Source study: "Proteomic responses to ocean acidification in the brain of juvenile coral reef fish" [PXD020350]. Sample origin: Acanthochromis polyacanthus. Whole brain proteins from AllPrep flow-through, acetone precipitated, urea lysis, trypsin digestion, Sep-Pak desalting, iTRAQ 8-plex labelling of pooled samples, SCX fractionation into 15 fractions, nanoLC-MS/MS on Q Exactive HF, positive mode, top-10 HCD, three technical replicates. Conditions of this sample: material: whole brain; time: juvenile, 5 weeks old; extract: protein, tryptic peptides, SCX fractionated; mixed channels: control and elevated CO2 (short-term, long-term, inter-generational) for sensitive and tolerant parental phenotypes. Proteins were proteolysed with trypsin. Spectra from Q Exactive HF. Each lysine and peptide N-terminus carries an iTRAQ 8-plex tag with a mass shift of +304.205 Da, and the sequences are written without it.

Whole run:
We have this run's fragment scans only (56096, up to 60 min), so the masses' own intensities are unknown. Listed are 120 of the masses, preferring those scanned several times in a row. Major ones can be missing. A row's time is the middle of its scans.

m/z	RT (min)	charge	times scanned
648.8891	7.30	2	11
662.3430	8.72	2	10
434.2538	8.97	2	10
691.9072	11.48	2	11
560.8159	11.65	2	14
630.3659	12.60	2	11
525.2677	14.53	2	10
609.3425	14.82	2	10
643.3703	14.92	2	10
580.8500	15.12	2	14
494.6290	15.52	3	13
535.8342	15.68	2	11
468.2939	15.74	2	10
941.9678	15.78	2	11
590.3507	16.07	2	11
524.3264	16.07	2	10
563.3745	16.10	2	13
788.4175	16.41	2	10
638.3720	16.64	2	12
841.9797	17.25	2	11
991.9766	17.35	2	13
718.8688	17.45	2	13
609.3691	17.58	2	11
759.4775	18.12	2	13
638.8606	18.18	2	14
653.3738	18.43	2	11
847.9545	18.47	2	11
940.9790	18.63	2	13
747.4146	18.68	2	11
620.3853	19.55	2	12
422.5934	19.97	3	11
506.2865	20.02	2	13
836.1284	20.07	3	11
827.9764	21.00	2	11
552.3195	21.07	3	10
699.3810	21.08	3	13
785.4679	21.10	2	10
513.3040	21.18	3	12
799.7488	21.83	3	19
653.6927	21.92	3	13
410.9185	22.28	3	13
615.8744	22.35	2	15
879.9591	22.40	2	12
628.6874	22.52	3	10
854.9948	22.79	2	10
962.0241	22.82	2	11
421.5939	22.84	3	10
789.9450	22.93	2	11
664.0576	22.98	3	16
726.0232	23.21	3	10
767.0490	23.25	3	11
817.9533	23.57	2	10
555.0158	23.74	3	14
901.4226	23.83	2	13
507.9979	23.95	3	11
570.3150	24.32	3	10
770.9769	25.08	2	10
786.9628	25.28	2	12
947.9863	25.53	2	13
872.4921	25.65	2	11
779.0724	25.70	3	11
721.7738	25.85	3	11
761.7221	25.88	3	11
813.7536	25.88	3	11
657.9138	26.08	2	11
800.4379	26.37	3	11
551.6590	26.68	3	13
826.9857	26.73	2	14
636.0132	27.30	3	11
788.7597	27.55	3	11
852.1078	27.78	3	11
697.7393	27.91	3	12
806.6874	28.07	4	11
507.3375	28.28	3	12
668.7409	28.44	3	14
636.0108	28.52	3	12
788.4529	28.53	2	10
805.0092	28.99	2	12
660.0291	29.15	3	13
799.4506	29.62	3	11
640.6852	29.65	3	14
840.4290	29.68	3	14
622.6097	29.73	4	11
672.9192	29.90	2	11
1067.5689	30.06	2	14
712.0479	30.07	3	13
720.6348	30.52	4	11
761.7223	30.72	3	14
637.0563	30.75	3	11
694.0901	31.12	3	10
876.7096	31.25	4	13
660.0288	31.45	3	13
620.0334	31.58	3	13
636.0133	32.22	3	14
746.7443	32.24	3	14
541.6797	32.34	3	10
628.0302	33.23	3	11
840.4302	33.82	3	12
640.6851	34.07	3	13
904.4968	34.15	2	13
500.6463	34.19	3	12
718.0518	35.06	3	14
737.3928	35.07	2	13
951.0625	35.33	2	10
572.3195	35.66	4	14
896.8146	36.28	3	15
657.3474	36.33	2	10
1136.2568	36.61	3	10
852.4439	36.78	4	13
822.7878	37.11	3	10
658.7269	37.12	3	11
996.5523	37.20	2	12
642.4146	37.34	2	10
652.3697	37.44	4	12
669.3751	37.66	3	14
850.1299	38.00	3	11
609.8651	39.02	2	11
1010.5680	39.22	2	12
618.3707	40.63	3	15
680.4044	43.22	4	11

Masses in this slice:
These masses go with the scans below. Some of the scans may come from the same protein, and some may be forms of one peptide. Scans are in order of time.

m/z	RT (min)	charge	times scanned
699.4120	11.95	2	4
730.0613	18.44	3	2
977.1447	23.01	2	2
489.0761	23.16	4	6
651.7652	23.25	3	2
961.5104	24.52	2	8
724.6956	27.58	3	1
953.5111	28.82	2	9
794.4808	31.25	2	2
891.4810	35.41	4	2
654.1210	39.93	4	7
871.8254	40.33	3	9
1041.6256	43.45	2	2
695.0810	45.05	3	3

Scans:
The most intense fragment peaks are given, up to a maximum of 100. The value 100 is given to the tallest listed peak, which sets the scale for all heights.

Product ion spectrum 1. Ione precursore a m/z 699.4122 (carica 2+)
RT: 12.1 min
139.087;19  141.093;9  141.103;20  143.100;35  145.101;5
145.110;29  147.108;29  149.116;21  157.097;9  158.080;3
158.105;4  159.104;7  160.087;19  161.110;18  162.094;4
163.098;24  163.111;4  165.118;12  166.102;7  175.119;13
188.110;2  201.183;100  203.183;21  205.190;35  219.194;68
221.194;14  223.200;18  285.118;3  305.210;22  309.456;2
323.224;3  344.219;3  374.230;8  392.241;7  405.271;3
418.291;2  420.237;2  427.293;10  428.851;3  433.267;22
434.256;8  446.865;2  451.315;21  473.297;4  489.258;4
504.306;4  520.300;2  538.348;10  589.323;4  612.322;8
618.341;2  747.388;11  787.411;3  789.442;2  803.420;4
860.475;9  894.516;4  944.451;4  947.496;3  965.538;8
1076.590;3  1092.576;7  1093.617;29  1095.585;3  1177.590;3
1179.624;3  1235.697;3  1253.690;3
Best hit: QANELSK (probable, 90%)
Source protein: NADH-ubiquinone oxidoreductase 75 kDa subunit, mitochondrial (A0A3Q1FM77)
Identified fragments: {"cleaved tag": 305.210, "a(1)": 405.271, "b(1)": 433.267, "y(1)": 451.315, "b(2)": 504.306, "y(2)": 538.348, "b(3)": 618.341, "b(4)": 747.388, "b(5)": 860.475, "y(5)": 894.516, "b(6)": 947.496, "y(6)": 965.538}

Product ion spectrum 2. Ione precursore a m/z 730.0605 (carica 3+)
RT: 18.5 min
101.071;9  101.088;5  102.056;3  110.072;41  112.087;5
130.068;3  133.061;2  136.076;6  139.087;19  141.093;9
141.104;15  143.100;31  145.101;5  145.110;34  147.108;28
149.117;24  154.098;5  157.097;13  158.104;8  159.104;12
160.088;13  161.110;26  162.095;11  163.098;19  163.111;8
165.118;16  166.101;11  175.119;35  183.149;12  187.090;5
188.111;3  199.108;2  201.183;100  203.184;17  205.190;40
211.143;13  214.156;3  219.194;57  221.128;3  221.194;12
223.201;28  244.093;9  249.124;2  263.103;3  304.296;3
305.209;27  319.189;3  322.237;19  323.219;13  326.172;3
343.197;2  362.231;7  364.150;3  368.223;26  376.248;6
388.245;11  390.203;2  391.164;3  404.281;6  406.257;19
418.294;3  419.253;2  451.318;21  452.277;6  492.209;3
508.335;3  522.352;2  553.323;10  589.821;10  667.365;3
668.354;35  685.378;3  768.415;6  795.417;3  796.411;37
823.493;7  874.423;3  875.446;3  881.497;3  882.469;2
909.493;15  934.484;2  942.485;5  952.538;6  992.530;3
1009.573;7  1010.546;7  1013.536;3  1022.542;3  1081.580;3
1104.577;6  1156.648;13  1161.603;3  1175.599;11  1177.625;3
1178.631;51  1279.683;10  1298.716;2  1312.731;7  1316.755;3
Best hit: TFDQLTPEESKER (confident, 99%)
Source protein: Calumenin b (A0A3Q1HJ81)
Identified fragments: {"imm Q": 101.071, "imm E": 102.056, "imm R-NH3": 112.087, "y(1)": 175.119, "internal QLT": 343.197, "internal FDQ": 391.164, "b(1)": 406.257, "b(2)": 553.323, "y(7) 2+": 589.821, "b(3)": 668.354, "a(4)": 768.415, "b(4)": 796.411, "y(4)": 823.493, "b(5)": 909.493, "b(11)-NH3 2+": 934.484, "y(5)": 952.538, "b(6)-H2O": 992.530, "b(6)": 1010.546, "y(6)": 1081.580, "y(7)-NH3": 1161.603, "y(7)": 1178.631, "y(8)": 1279.683}

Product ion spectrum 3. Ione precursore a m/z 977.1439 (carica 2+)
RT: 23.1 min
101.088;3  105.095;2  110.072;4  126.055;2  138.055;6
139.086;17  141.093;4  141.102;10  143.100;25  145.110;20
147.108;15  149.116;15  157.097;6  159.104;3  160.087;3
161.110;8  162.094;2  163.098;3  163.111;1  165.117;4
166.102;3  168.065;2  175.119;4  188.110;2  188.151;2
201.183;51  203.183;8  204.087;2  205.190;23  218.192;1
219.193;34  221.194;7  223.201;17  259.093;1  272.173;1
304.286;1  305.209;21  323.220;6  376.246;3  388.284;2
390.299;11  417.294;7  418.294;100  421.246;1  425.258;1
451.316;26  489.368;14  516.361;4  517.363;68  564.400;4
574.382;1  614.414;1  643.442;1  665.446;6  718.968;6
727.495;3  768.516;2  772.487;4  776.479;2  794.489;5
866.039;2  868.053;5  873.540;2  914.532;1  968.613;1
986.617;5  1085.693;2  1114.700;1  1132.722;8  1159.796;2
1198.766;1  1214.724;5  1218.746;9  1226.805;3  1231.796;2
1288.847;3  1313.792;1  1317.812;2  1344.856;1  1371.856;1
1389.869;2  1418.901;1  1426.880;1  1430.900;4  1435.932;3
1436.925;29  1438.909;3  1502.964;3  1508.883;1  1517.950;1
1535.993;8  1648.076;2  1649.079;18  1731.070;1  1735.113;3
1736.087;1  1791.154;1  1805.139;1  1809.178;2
Best hit: LVPLKETIK (confident, 99%)
Source protein: ATP synthase subunit beta (A0A3Q1G2D2)
Identified fragments: {"cleaved tag": 305.209, "a(1)": 390.299, "b(1)": 418.294, "y(1)": 451.316, "a(2)": 489.368, "b(2)": 517.363, "y(2)": 564.400, "b(3)": 614.414, "internal PLK": 643.442, "y(3)": 665.446, "y(7) 2+": 718.968, "b(4)": 727.495, "internal PLKE": 772.487, "y(4)-H2O": 776.479, "y(4)": 794.489, "internal PLKETI": 986.617, "b(5)": 1159.796, "b(6)": 1288.847, "y(7)-H2O": 1418.901, "y(7)": 1436.925, "b(8)": 1502.964, "y(8)": 1535.993}

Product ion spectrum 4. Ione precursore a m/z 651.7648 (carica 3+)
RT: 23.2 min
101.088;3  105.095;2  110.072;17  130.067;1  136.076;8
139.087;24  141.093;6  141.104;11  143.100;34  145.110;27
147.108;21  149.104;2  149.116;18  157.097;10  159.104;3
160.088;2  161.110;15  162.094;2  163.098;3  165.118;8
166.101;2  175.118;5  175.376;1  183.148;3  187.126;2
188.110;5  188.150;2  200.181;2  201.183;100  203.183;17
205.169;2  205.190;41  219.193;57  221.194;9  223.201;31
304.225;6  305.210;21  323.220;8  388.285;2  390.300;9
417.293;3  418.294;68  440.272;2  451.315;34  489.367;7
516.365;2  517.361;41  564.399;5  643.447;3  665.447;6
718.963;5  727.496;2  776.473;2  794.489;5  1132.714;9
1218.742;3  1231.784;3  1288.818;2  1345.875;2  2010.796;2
The same neutral mass as scan 3, at another charge and at about the same time. The peaks in common include that scan's b(1), b(2), b(4), y(1), y(2), y(3), y(4) and y(7) 2+.
Best hit: LVPLKETIK (confident, 99%)
Source protein: ATP synthase subunit beta (A0A3Q1G2D2)
Identified fragments: {"cleaved tag": 305.210, "a(1)": 390.300, "b(1)": 418.294, "y(1)": 451.315, "a(2)": 489.367, "b(2)": 517.361, "y(2)": 564.399, "y(3)": 665.447, "y(7) 2+": 718.963, "b(4)": 727.496, "y(4)-H2O": 776.473, "y(4)": 794.489}

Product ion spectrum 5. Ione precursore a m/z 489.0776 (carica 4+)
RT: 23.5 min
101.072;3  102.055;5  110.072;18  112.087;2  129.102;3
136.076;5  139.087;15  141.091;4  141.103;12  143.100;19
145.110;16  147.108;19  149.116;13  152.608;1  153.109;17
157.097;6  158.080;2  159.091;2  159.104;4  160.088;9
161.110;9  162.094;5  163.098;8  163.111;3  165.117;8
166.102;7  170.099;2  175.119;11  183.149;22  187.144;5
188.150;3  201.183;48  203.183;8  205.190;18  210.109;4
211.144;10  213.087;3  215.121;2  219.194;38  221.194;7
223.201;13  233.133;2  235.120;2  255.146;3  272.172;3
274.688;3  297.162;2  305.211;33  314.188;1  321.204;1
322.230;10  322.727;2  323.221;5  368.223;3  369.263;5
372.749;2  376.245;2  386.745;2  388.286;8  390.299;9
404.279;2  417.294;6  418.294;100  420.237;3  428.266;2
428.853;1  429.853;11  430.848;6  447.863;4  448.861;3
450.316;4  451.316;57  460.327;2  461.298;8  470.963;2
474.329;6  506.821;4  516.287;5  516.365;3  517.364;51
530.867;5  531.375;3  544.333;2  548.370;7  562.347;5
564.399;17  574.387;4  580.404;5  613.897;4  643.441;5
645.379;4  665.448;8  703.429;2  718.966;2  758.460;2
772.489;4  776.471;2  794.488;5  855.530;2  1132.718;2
Same neutral mass as scan 3, at another charge and at about the same time. Recurring here: that scan's b(1), b(2), y(1), y(2), y(3), y(4) and y(7) 2+.
Best hit: LVPLKETIK (confident, 99%)
Source protein: ATP synthase subunit beta (A0A3Q1G2D2)
Identified fragments: {"imm E": 102.055, "cleaved tag": 305.211, "a(1)": 390.299, "b(1)": 418.294, "y(1)": 451.316, "b(2)": 517.364, "y(2)": 564.399, "b(5) 2+": 580.404, "y(5) 2+": 613.897, "internal PLK": 643.441, "y(3)": 665.448, "y(7) 2+": 718.966, "y(4)-H2O": 776.471, "y(4)": 794.488}

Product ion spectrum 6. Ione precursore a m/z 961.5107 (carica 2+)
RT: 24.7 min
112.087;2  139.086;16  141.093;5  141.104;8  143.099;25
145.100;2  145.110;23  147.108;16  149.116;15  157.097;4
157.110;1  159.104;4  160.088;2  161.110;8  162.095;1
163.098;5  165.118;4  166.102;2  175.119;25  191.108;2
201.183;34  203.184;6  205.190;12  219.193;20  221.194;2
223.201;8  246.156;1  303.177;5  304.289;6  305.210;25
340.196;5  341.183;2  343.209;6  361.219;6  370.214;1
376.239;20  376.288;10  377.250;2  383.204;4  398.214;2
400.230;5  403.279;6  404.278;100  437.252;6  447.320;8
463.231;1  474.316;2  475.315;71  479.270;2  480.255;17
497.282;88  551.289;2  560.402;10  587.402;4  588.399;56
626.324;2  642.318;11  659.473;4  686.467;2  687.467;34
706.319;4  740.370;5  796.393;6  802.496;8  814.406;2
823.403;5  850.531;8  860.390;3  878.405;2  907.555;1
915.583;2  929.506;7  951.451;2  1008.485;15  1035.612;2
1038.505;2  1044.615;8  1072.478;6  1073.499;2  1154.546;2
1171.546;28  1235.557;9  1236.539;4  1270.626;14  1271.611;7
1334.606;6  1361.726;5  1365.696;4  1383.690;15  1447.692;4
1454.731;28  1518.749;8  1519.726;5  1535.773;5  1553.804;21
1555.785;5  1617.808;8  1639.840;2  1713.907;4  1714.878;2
Best hit: VALVYGQM(+15.99)NEPPGAR (confident, 99%)
Source protein: ATP synthase subunit beta (A0A3Q1G2D2)
Identified fragments: {"imm R-NH3": 112.087, "y(1)": 175.119, "y(2)": 246.156, "y(3)": 303.177, "cleaved tag": 305.210, "a(1)": 376.288, "y(4)-NH3": 383.204, "y(4)": 400.230, "b(1)": 404.278, "a(2)": 447.320, "b(2)": 475.315, "y(5)-NH3": 480.255, "y(5)": 497.282, "a(3)": 560.402, "b(3)": 588.399, "y(6)": 626.324, "a(4)": 659.473, "b(4)": 687.467, "y(7)": 740.370, "y(8)-CH4SO": 823.403, "b(5)": 850.531, "b(6)": 907.555, "precursor-CH4SO 2+": 929.506, "y(10)-CH4SO": 1008.485, "b(7)": 1035.612, "y(10)": 1072.478, "y(11)-CH4SO": 1171.546, "y(11)": 1235.557, "y(12)": 1334.606, "b(10)-CH4SO": 1361.726, "y(13)-CH4SO": 1383.690, "y(13)": 1447.692, "y(14)-CH4SO": 1454.731, "y(14)": 1518.749}

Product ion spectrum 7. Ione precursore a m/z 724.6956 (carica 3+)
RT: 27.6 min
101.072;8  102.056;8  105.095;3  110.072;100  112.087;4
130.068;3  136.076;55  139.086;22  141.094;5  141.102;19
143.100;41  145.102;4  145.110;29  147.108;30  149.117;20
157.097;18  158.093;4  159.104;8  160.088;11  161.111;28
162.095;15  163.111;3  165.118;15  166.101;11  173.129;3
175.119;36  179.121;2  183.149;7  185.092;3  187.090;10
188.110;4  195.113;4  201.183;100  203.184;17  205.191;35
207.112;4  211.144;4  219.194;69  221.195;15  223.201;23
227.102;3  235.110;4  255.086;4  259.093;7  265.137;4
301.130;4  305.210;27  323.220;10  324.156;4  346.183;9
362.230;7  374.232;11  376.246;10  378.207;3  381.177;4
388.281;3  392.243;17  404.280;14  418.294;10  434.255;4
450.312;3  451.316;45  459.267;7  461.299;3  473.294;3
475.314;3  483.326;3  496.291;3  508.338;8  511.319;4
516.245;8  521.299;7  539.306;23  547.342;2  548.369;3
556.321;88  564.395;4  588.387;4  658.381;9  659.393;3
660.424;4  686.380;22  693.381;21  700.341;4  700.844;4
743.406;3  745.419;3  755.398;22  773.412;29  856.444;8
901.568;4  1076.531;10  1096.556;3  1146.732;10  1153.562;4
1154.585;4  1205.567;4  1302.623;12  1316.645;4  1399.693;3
Best hit: SFFSPPEGYYHPLGGGR (confident, 99%)
Source protein: Protein argonaute-1 (A0A3Q1FYL5)
Identified fragments: {"imm E": 102.056, "imm H": 110.072, "imm R-NH3": 112.087, "imm Y": 136.076, "y(1)-NH3": 158.093, "y(1)": 175.119, "cleaved tag": 305.210, "internal PPE": 324.156, "y(4)": 346.183, "internal PPEG": 381.177, "b(1)": 392.243, "y(5)": 459.267, "a(2)": 511.319, "b(2)-H2O": 521.299, "b(2)": 539.306, "y(6)": 556.321, "a(3)": 658.381, "b(3)": 686.380, "y(7)": 693.381, "y(13) 2+": 700.341, "y(13) 2+ isotope": 700.844, "a(4)": 745.419, "b(4)-H2O": 755.398, "b(4)": 773.412, "y(8)": 856.444, "y(10)": 1076.531, "b(7)": 1096.556, "y(11)": 1205.567, "y(12)": 1302.623, "b(9)": 1316.645}

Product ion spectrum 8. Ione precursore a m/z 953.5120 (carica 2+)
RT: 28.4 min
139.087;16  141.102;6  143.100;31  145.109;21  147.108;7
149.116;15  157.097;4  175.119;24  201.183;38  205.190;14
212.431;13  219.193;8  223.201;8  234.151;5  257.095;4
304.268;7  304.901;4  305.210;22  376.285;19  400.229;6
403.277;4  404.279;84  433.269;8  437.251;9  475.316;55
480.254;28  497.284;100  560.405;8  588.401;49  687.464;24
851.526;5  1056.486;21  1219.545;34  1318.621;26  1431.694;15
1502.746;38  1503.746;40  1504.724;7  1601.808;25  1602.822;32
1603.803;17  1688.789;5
Relative to scan 6, the neutral mass is about 16.00 Da lighter. Shared peaks include scan 6's b(1), b(2), b(3), b(4), y(1), y(4) and y(5). Shifted by that mass: scan 6's y(10) to 1056.486, y(11) to 1219.545, y(12) to 1318.621, y(13) to 1431.694, y(14) to 1502.746.
Best hit: VALVYGQMNEPPGAR (confident, 99%)
Source protein: ATP synthase subunit beta (A0A3Q1G2D2)
Identified fragments: {"y(1)": 175.119, "cleaved tag": 305.210, "a(1)": 376.285, "y(4)": 400.229, "b(1)": 404.279, "b(2)": 475.316, "y(5)-NH3": 480.254, "y(5)": 497.284, "a(3)": 560.405, "b(3)": 588.401, "b(4)": 687.464, "y(10)": 1056.486, "y(11)": 1219.545, "y(12)": 1318.621, "y(13)": 1431.694, "y(14)": 1502.746, "y(14) isotope": 1503.746}

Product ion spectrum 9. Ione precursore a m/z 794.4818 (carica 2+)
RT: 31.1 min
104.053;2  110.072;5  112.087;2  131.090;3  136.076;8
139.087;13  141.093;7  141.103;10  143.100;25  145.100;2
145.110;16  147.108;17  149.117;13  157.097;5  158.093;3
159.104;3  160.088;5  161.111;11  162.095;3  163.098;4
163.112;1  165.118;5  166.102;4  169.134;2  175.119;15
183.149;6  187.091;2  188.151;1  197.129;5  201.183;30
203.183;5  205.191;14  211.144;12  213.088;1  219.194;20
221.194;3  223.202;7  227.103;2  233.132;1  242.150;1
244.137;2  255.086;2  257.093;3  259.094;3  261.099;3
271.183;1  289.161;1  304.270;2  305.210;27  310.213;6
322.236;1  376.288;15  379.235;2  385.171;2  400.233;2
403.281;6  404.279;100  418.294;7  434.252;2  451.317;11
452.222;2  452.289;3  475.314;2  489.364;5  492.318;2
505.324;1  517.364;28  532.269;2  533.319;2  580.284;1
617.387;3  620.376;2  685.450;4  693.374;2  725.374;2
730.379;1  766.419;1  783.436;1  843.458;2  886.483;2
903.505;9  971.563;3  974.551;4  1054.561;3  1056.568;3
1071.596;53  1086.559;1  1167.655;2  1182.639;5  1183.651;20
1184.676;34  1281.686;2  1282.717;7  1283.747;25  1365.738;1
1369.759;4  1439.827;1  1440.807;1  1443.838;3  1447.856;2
Best hit: VLPAPILQYGGR (confident, 99%)
Source protein: Protein argonaute-1 (A0A3Q1FYL5)
Identified fragments: {"imm R-NH3": 112.087, "imm Y": 136.076, "y(1)-NH3": 158.093, "y(1)": 175.119, "y(3)": 289.161, "cleaved tag": 305.210, "a(1)": 376.288, "internal LPAP": 379.235, "b(1)": 404.279, "y(4)": 452.222, "internal PILQ": 452.289, "a(2)": 489.364, "internal PAPIL": 492.318, "b(2)": 517.364, "y(5)": 580.284, "internal PAPILQ": 620.376, "b(4)": 685.450, "y(6)": 693.374, "y(8)-NH3": 886.483, "y(8)": 903.505, "y(9)": 974.551, "y(10)-NH3": 1054.561, "y(10)": 1071.596, "y(11)-NH3": 1167.655, "y(11)": 1184.676}

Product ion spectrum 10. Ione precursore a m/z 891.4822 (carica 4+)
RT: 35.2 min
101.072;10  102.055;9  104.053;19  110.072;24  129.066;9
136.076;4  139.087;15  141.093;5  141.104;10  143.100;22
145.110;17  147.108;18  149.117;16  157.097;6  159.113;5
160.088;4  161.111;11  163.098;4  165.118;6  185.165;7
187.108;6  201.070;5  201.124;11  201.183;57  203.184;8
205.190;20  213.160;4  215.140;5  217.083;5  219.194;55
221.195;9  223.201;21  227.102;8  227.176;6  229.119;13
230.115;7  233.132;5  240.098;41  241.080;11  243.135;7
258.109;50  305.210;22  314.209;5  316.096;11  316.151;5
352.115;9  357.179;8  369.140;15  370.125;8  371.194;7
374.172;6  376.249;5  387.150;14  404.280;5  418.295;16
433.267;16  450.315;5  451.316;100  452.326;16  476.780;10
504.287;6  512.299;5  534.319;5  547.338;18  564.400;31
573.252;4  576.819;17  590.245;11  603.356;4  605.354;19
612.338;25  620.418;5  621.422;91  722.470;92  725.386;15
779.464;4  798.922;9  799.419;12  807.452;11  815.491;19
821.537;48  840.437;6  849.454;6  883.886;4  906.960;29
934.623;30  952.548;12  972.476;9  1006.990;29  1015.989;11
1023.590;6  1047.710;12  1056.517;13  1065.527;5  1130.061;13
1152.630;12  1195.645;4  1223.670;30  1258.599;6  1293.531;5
Best hit: QTAPIHAEAPEFTDMSVEQEILVTGIK (confident, 99%)
Source protein: ATP synthase subunit beta (A0A3Q1G2D2)
Identified fragments: {"imm Q": 101.072, "imm E": 102.055, "imm M": 104.053, "imm H": 110.072, "internal SV-CO": 159.113, "internal LV-CO": 185.165, "internal SV": 187.108, "internal VT": 201.124, "internal LV": 213.160, "internal EI-CO": 215.140, "internal TD": 217.083, "internal PE": 227.102, "internal IL": 227.176, "internal VE": 229.119, "internal EQ-CO": 230.115, "internal EQ-H2O": 240.098, "internal EI": 243.135, "internal EQ": 258.109, "cleaved tag": 305.210, "internal LVT": 314.209, "internal SVE": 316.151, "internal VEQ": 357.179, "internal EQE-H2O": 369.140, "internal QEI": 371.194, "internal PEF": 374.172, "internal EQE": 387.150, "b(1)": 433.267, "y(1)": 451.316, "b(6) 2+": 476.780, "b(7) 2+": 512.299, "b(2)": 534.319, "y(2)": 564.400, "b(8) 2+": 576.819, "internal PEFTD": 590.245, "b(3)": 605.354, "b(9) 2+": 612.338, "y(3)": 621.422, "y(4)": 722.470, "b(11) 2+": 725.386, "b(12) 2+": 798.922, "b(12) 2+ isotope": 799.419, "b(5)": 815.491, "y(5)": 821.537, "b(13)-H2O 2+": 840.437, "b(13) 2+": 849.454, "b(14) 2+": 906.960, "y(6)": 934.623, "b(6)": 952.548, "b(15) 2+": 972.476, "b(16)-H2O 2+": 1006.990, "b(16) 2+": 1015.989, "b(7)": 1023.590, "y(7)": 1047.710, "b(17)-H2O 2+": 1056.517, "b(17) 2+": 1065.527, "b(18) 2+": 1130.061, "b(8)": 1152.630, "b(9)": 1223.670, "b(20) 2+": 1258.599}

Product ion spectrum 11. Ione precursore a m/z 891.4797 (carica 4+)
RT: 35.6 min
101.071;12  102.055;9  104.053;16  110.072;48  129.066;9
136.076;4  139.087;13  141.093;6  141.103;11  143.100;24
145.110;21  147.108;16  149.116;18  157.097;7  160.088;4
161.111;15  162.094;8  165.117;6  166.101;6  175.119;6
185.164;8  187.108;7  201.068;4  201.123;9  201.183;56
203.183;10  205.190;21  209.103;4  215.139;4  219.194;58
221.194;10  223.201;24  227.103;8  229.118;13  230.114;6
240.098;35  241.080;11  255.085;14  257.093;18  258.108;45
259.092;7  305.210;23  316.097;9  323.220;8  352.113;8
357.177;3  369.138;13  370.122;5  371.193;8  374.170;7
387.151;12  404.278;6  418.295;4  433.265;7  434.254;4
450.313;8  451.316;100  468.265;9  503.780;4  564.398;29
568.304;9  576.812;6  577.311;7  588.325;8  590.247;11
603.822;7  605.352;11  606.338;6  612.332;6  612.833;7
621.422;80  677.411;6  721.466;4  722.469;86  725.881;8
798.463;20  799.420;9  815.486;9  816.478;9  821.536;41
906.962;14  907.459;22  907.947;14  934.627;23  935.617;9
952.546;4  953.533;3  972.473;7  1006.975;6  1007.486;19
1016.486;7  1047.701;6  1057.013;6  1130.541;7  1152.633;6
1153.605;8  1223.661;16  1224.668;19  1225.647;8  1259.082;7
The same precursor as scan 10 and at about the same time. Recurring here: scan 10's b(15) 2+, y(1), y(2), y(3), y(4), y(5), y(6) and y(7).
Best hit: QTAPIHAEAPEFTDMSVEQEILVTGIK (confident, 99%)
Source protein: ATP synthase subunit beta (A0A3Q1G2D2)
Identified fragments: {"imm Q": 101.071, "imm E": 102.055, "imm M": 104.053, "imm H": 110.072, "internal SV": 187.108, "internal VT": 201.123, "internal HA": 209.103, "internal PE": 227.103, "internal VE": 229.118, "internal EQ-CO": 230.114, "internal EQ-H2O": 240.098, "internal EQ": 258.108, "cleaved tag": 305.210, "internal VEQ": 357.177, "internal EQE-H2O": 369.138, "internal QEI": 371.193, "internal PEF": 374.170, "internal EQE": 387.151, "b(1)": 433.265, "y(1)": 451.316, "b(6)-NH3 2+": 468.265, "b(7)-NH3 2+": 503.780, "y(2)": 564.398, "b(8)-NH3 2+": 568.304, "b(8) 2+": 576.812, "b(8) 2+ isotope": 577.311, "b(3)-NH3": 588.325, "b(9)-NH3 2+": 603.822, "b(3)": 605.352, "b(9) 2+": 612.332, "b(9) 2+ isotope": 612.833, "y(3)": 621.422, "y(4)": 722.469, "b(5)-NH3": 798.463, "b(5)": 815.486, "y(5)": 821.536, "b(14) 2+": 906.962, "b(14) 2+ isotope": 907.459, "y(6)": 934.627, "b(6)": 952.546, "b(15) 2+": 972.473, "b(16)-H2O 2+": 1006.975, "b(16)-NH3 2+": 1007.486, "y(7)": 1047.701, "b(17)-NH3 2+": 1057.013, "b(8)": 1152.633, "b(9)": 1223.661, "b(9) isotope": 1224.668}

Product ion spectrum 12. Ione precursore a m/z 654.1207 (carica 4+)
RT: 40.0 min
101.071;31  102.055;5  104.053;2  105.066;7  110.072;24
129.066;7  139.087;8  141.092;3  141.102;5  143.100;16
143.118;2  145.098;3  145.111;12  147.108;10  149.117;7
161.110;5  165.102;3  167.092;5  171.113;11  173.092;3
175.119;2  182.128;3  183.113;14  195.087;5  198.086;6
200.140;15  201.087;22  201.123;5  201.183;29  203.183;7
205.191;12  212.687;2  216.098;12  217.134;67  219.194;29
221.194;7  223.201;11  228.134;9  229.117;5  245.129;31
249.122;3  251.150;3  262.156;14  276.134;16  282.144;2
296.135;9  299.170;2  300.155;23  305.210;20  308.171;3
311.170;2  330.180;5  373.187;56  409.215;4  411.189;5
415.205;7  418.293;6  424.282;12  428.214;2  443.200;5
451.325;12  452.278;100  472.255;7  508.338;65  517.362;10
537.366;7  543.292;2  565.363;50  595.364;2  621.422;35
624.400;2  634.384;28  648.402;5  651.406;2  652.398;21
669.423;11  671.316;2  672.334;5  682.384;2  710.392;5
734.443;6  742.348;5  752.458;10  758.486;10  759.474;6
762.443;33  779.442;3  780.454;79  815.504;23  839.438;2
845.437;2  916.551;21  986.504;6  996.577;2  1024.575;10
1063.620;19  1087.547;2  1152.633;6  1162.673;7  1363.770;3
Best hit: FLSQPFQVAEVFTGHLGK (confident, 99%)
Source protein: ATP synthase subunit beta (A0A3Q1G2D2)
Identified fragments: {"imm Q": 101.071, "imm E": 102.055, "imm H": 110.072, "internal VA-CO": 143.118, "internal GH-CO": 167.092, "internal VA": 171.113, "internal AE-CO": 173.092, "internal LS-H2O": 183.113, "internal GH": 195.087, "internal SQ-H2O": 198.086, "internal QV-CO": 200.140, "internal AE": 201.087, "internal LS": 201.123, "internal SQ": 216.098, "internal PF-CO": 217.134, "internal QV": 228.134, "internal EV": 229.117, "internal PF": 245.129, "internal FT": 249.122, "internal HL": 251.150, "internal FQ": 276.134, "internal VAE-H2O": 282.144, "internal TGH": 296.135, "internal QVA": 299.170, "internal VAE": 300.155, "cleaved tag": 305.210, "internal GHL": 308.171, "internal QPF": 373.187, "internal TGHL": 409.215, "a(1)": 424.282, "internal QVAE": 428.214, "internal FTGH": 443.200, "b(1)": 452.278, "internal PFQV": 472.255, "y(2)": 508.338, "a(2)": 537.366, "internal PFQVA": 543.292, "b(2)": 565.363, "y(3)": 621.422, "a(3)": 624.400, "b(3)-H2O": 634.384, "b(3)": 652.398, "internal PFQVAE": 672.334, "a(4)": 752.458, "y(4)": 758.486, "b(4)-H2O": 762.443, "b(4)": 780.454, "y(5)": 815.504, "y(6)": 916.551, "a(6)": 996.577, "b(6)": 1024.575, "y(7)": 1063.620, "b(7)": 1152.633}
Another precursor seems to contribute: LVMNLTFEDIHAVR, 3+, precursor 654.70. Ions: y(1) 175.119, b(2) 517.362, y(5) 595.364, b(3) 648.402, y(6) 710.392, y(7) 839.438, y(8) 986.504, y(9) 1087.547

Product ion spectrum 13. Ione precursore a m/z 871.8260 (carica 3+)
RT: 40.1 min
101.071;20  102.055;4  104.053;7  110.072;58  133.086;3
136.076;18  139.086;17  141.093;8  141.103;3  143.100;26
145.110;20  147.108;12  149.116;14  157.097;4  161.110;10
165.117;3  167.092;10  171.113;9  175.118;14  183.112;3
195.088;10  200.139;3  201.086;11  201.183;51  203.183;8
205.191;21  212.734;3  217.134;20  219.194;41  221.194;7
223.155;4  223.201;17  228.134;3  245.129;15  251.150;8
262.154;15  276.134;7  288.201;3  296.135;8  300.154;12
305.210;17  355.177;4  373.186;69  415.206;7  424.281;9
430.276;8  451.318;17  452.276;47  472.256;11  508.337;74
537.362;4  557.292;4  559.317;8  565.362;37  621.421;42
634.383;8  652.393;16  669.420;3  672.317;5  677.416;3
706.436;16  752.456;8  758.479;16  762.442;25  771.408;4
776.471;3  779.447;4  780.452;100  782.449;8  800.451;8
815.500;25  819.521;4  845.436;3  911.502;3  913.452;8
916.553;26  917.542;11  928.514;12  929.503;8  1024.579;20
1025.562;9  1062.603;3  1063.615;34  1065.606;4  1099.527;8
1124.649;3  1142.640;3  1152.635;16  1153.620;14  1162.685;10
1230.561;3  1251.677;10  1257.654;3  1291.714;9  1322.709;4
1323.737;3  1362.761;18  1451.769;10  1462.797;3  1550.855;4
The same neutral mass as scan 12, in a different charge state and at about the same time. Recurring here: scan 12's b(6), b(7), y(2), y(3), y(4), y(5), y(6) and y(7).
Best hit: FLSQPFQVAEVFTGHLGK (confident, 99%)
Source protein: ATP synthase subunit beta (A0A3Q1G2D2)
Identified fragments: {"imm Q": 101.071, "imm E": 102.055, "imm H": 110.072, "internal GH-CO": 167.092, "internal VA": 171.113, "internal GH": 195.088, "internal QV-CO": 200.139, "internal AE": 201.086, "internal PF-CO": 217.134, "internal HL-CO": 223.155, "internal QV": 228.134, "internal PF": 245.129, "internal HL": 251.150, "internal FQ": 276.134, "internal TGH": 296.135, "internal VAE": 300.154, "cleaved tag": 305.210, "internal QPF": 373.186, "a(1)": 424.281, "y(1)": 451.318, "b(1)": 452.276, "internal PFQV": 472.256, "y(2)": 508.337, "a(2)": 537.362, "b(2)": 565.362, "y(3)": 621.421, "b(3)-H2O": 634.383, "b(3)": 652.393, "a(4)": 752.456, "y(4)": 758.479, "b(4)-H2O": 762.442, "b(4)": 780.452, "y(5)": 815.500, "y(6)": 916.553, "b(6)": 1024.579, "y(7)": 1063.615, "b(7)": 1152.635, "y(8)": 1162.685, "y(9)": 1291.714, "y(10)": 1362.761, "b(10)": 1451.769, "b(11)": 1550.855}

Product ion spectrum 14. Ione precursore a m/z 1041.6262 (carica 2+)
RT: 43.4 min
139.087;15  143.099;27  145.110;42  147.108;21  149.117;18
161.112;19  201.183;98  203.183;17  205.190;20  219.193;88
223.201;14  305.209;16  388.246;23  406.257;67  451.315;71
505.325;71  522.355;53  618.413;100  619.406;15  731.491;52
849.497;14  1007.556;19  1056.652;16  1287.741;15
Best hit: TVLIM(+15.99)ELINNVAK (confident, 99%)
Source protein: ATP synthase subunit beta (A0A3Q1G2D2)
Identified fragments: {"cleaved tag": 305.209, "b(1)": 406.257, "y(1)": 451.315, "b(2)": 505.325, "y(2)": 522.355, "b(3)": 618.413, "b(4)": 731.491, "y(5)": 849.497, "b(6)": 1007.556, "b(7)-CH4SO": 1056.652, "y(9)-CH4SO": 1287.741}

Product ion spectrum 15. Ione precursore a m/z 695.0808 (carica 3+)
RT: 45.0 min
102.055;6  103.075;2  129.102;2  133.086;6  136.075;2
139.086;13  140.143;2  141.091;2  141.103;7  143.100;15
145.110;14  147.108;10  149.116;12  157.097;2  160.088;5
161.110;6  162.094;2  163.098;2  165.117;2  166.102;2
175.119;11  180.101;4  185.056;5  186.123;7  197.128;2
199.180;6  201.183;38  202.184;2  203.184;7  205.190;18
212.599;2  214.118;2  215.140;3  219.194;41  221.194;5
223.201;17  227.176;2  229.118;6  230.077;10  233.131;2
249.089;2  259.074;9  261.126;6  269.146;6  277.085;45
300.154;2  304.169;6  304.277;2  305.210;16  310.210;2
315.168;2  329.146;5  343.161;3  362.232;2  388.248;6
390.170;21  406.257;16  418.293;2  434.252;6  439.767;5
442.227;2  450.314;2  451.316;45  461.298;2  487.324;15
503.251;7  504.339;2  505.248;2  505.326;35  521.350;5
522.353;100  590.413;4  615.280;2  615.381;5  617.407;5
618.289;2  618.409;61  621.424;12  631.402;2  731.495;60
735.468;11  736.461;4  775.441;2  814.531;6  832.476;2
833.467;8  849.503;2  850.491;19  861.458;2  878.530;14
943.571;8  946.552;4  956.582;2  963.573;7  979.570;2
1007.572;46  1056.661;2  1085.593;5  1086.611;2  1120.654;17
Against scan 14, this peptide measures about 0.98 Da heavier. Recurring here: that scan's b(1), b(2), b(3), b(4), b(6), y(1) and y(2). Shifted by that mass: scan 14's y(5) to 850.491.
Best hit: TVLIM(+15.99)ELIN(+0.98)NVAK (probable, 85%); alternatively TVLIM(+15.99)ELINN(+0.98)VAK (unlikely, 10%)
Source protein: ATP synthase subunit beta (A0A3Q1G2D2)
Identified fragments (top candidate): {"imm E": 102.055, "internal NV-CO": 186.123, "internal LI-CO": 199.180, "internal NV": 214.118, "internal LI": 227.176, "internal IN(+0.98)": 229.118, "internal N(+0.98)N": 230.077, "internal IM(+15.99)-CO": 233.131, "internal M(+15.99)E-CO": 249.089, "internal M(+15.99)E-H2O": 259.074, "internal IM(+15.99)": 261.126, "internal M(+15.99)E": 277.085, "cleaved tag": 305.210, "internal N(+0.98)NV": 329.146, "internal IN(+0.98)N": 343.161, "internal IM(+15.99)E": 390.170, "b(1)": 406.257, "internal IN(+0.98)NV": 442.227, "y(1)": 451.316, "internal LIM(+15.99)E": 503.251, "y(2)-H2O": 504.339, "b(2)": 505.326, "y(2)": 522.353, "a(3)": 590.413, "b(3)": 618.409, "y(3)": 621.424, "b(4)": 731.495, "y(4)": 735.468, "b(5)-CH4SO": 814.531, "y(5)-NH3": 833.467, "y(5)": 850.491, "b(5)": 878.530, "b(6)-CH4SO": 943.571, "y(6)-NH3": 946.552, "y(6)": 963.573, "a(6)": 979.570, "b(6)": 1007.572, "b(7)-CH4SO": 1056.661, "b(7)": 1120.654}

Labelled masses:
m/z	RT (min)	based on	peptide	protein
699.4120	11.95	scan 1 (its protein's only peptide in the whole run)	QANELSK	NADH-ubiquinone oxidoreductase 75 kDa subunit, mitochondrial (A0A3Q1FM77) (rests on one peptide)
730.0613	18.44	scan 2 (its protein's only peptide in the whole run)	TFDQLTPEESKER	Calumenin b (A0A3Q1HJ81) (rests on one peptide)
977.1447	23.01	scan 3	LVPLKETIK	ATP synthase subunit beta (A0A3Q1G2D2)
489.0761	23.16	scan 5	LVPLKETIK	ATP synthase subunit beta (A0A3Q1G2D2)
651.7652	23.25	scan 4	LVPLKETIK	ATP synthase subunit beta (A0A3Q1G2D2)
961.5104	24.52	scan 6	VALVYGQM(+15.99)NEPPGAR	ATP synthase subunit beta (A0A3Q1G2D2)
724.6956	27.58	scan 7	SFFSPPEGYYHPLGGGR	Protein argonaute-1 (A0A3Q1FYL5)
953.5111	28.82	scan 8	VALVYGQMNEPPGAR	ATP synthase subunit beta (A0A3Q1G2D2)
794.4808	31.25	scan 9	VLPAPILQYGGR	Protein argonaute-1 (A0A3Q1FYL5)
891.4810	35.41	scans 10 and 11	QTAPIHAEAPEFTDMSVEQEILVTGIK	ATP synthase subunit beta (A0A3Q1G2D2)
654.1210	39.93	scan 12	FLSQPFQVAEVFTGHLGK	ATP synthase subunit beta (A0A3Q1G2D2)
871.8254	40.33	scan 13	FLSQPFQVAEVFTGHLGK	ATP synthase subunit beta (A0A3Q1G2D2)
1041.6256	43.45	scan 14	TVLIM(+15.99)ELINNVAK	ATP synthase subunit beta (A0A3Q1G2D2)
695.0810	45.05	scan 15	TVLIM(+15.99)ELIN(+0.98)NVAK (site uncertain)	ATP synthase subunit beta (A0A3Q1G2D2)

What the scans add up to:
- Scans 3, 4, 5, 6, 8, 10, 11, 12, 13, 14 and 15: 5 peptides of ATP synthase subunit beta (A0A3Q1G2D2). These scans cover residues 151-177, 202-214, 254-268 and 452-478 of its 517 residues.
- Scans 7 and 9: 2 peptides of Protein argonaute-1 (A0A3Q1FYL5). These scans cover residues 179-195 and 411-422 of its 858 residues.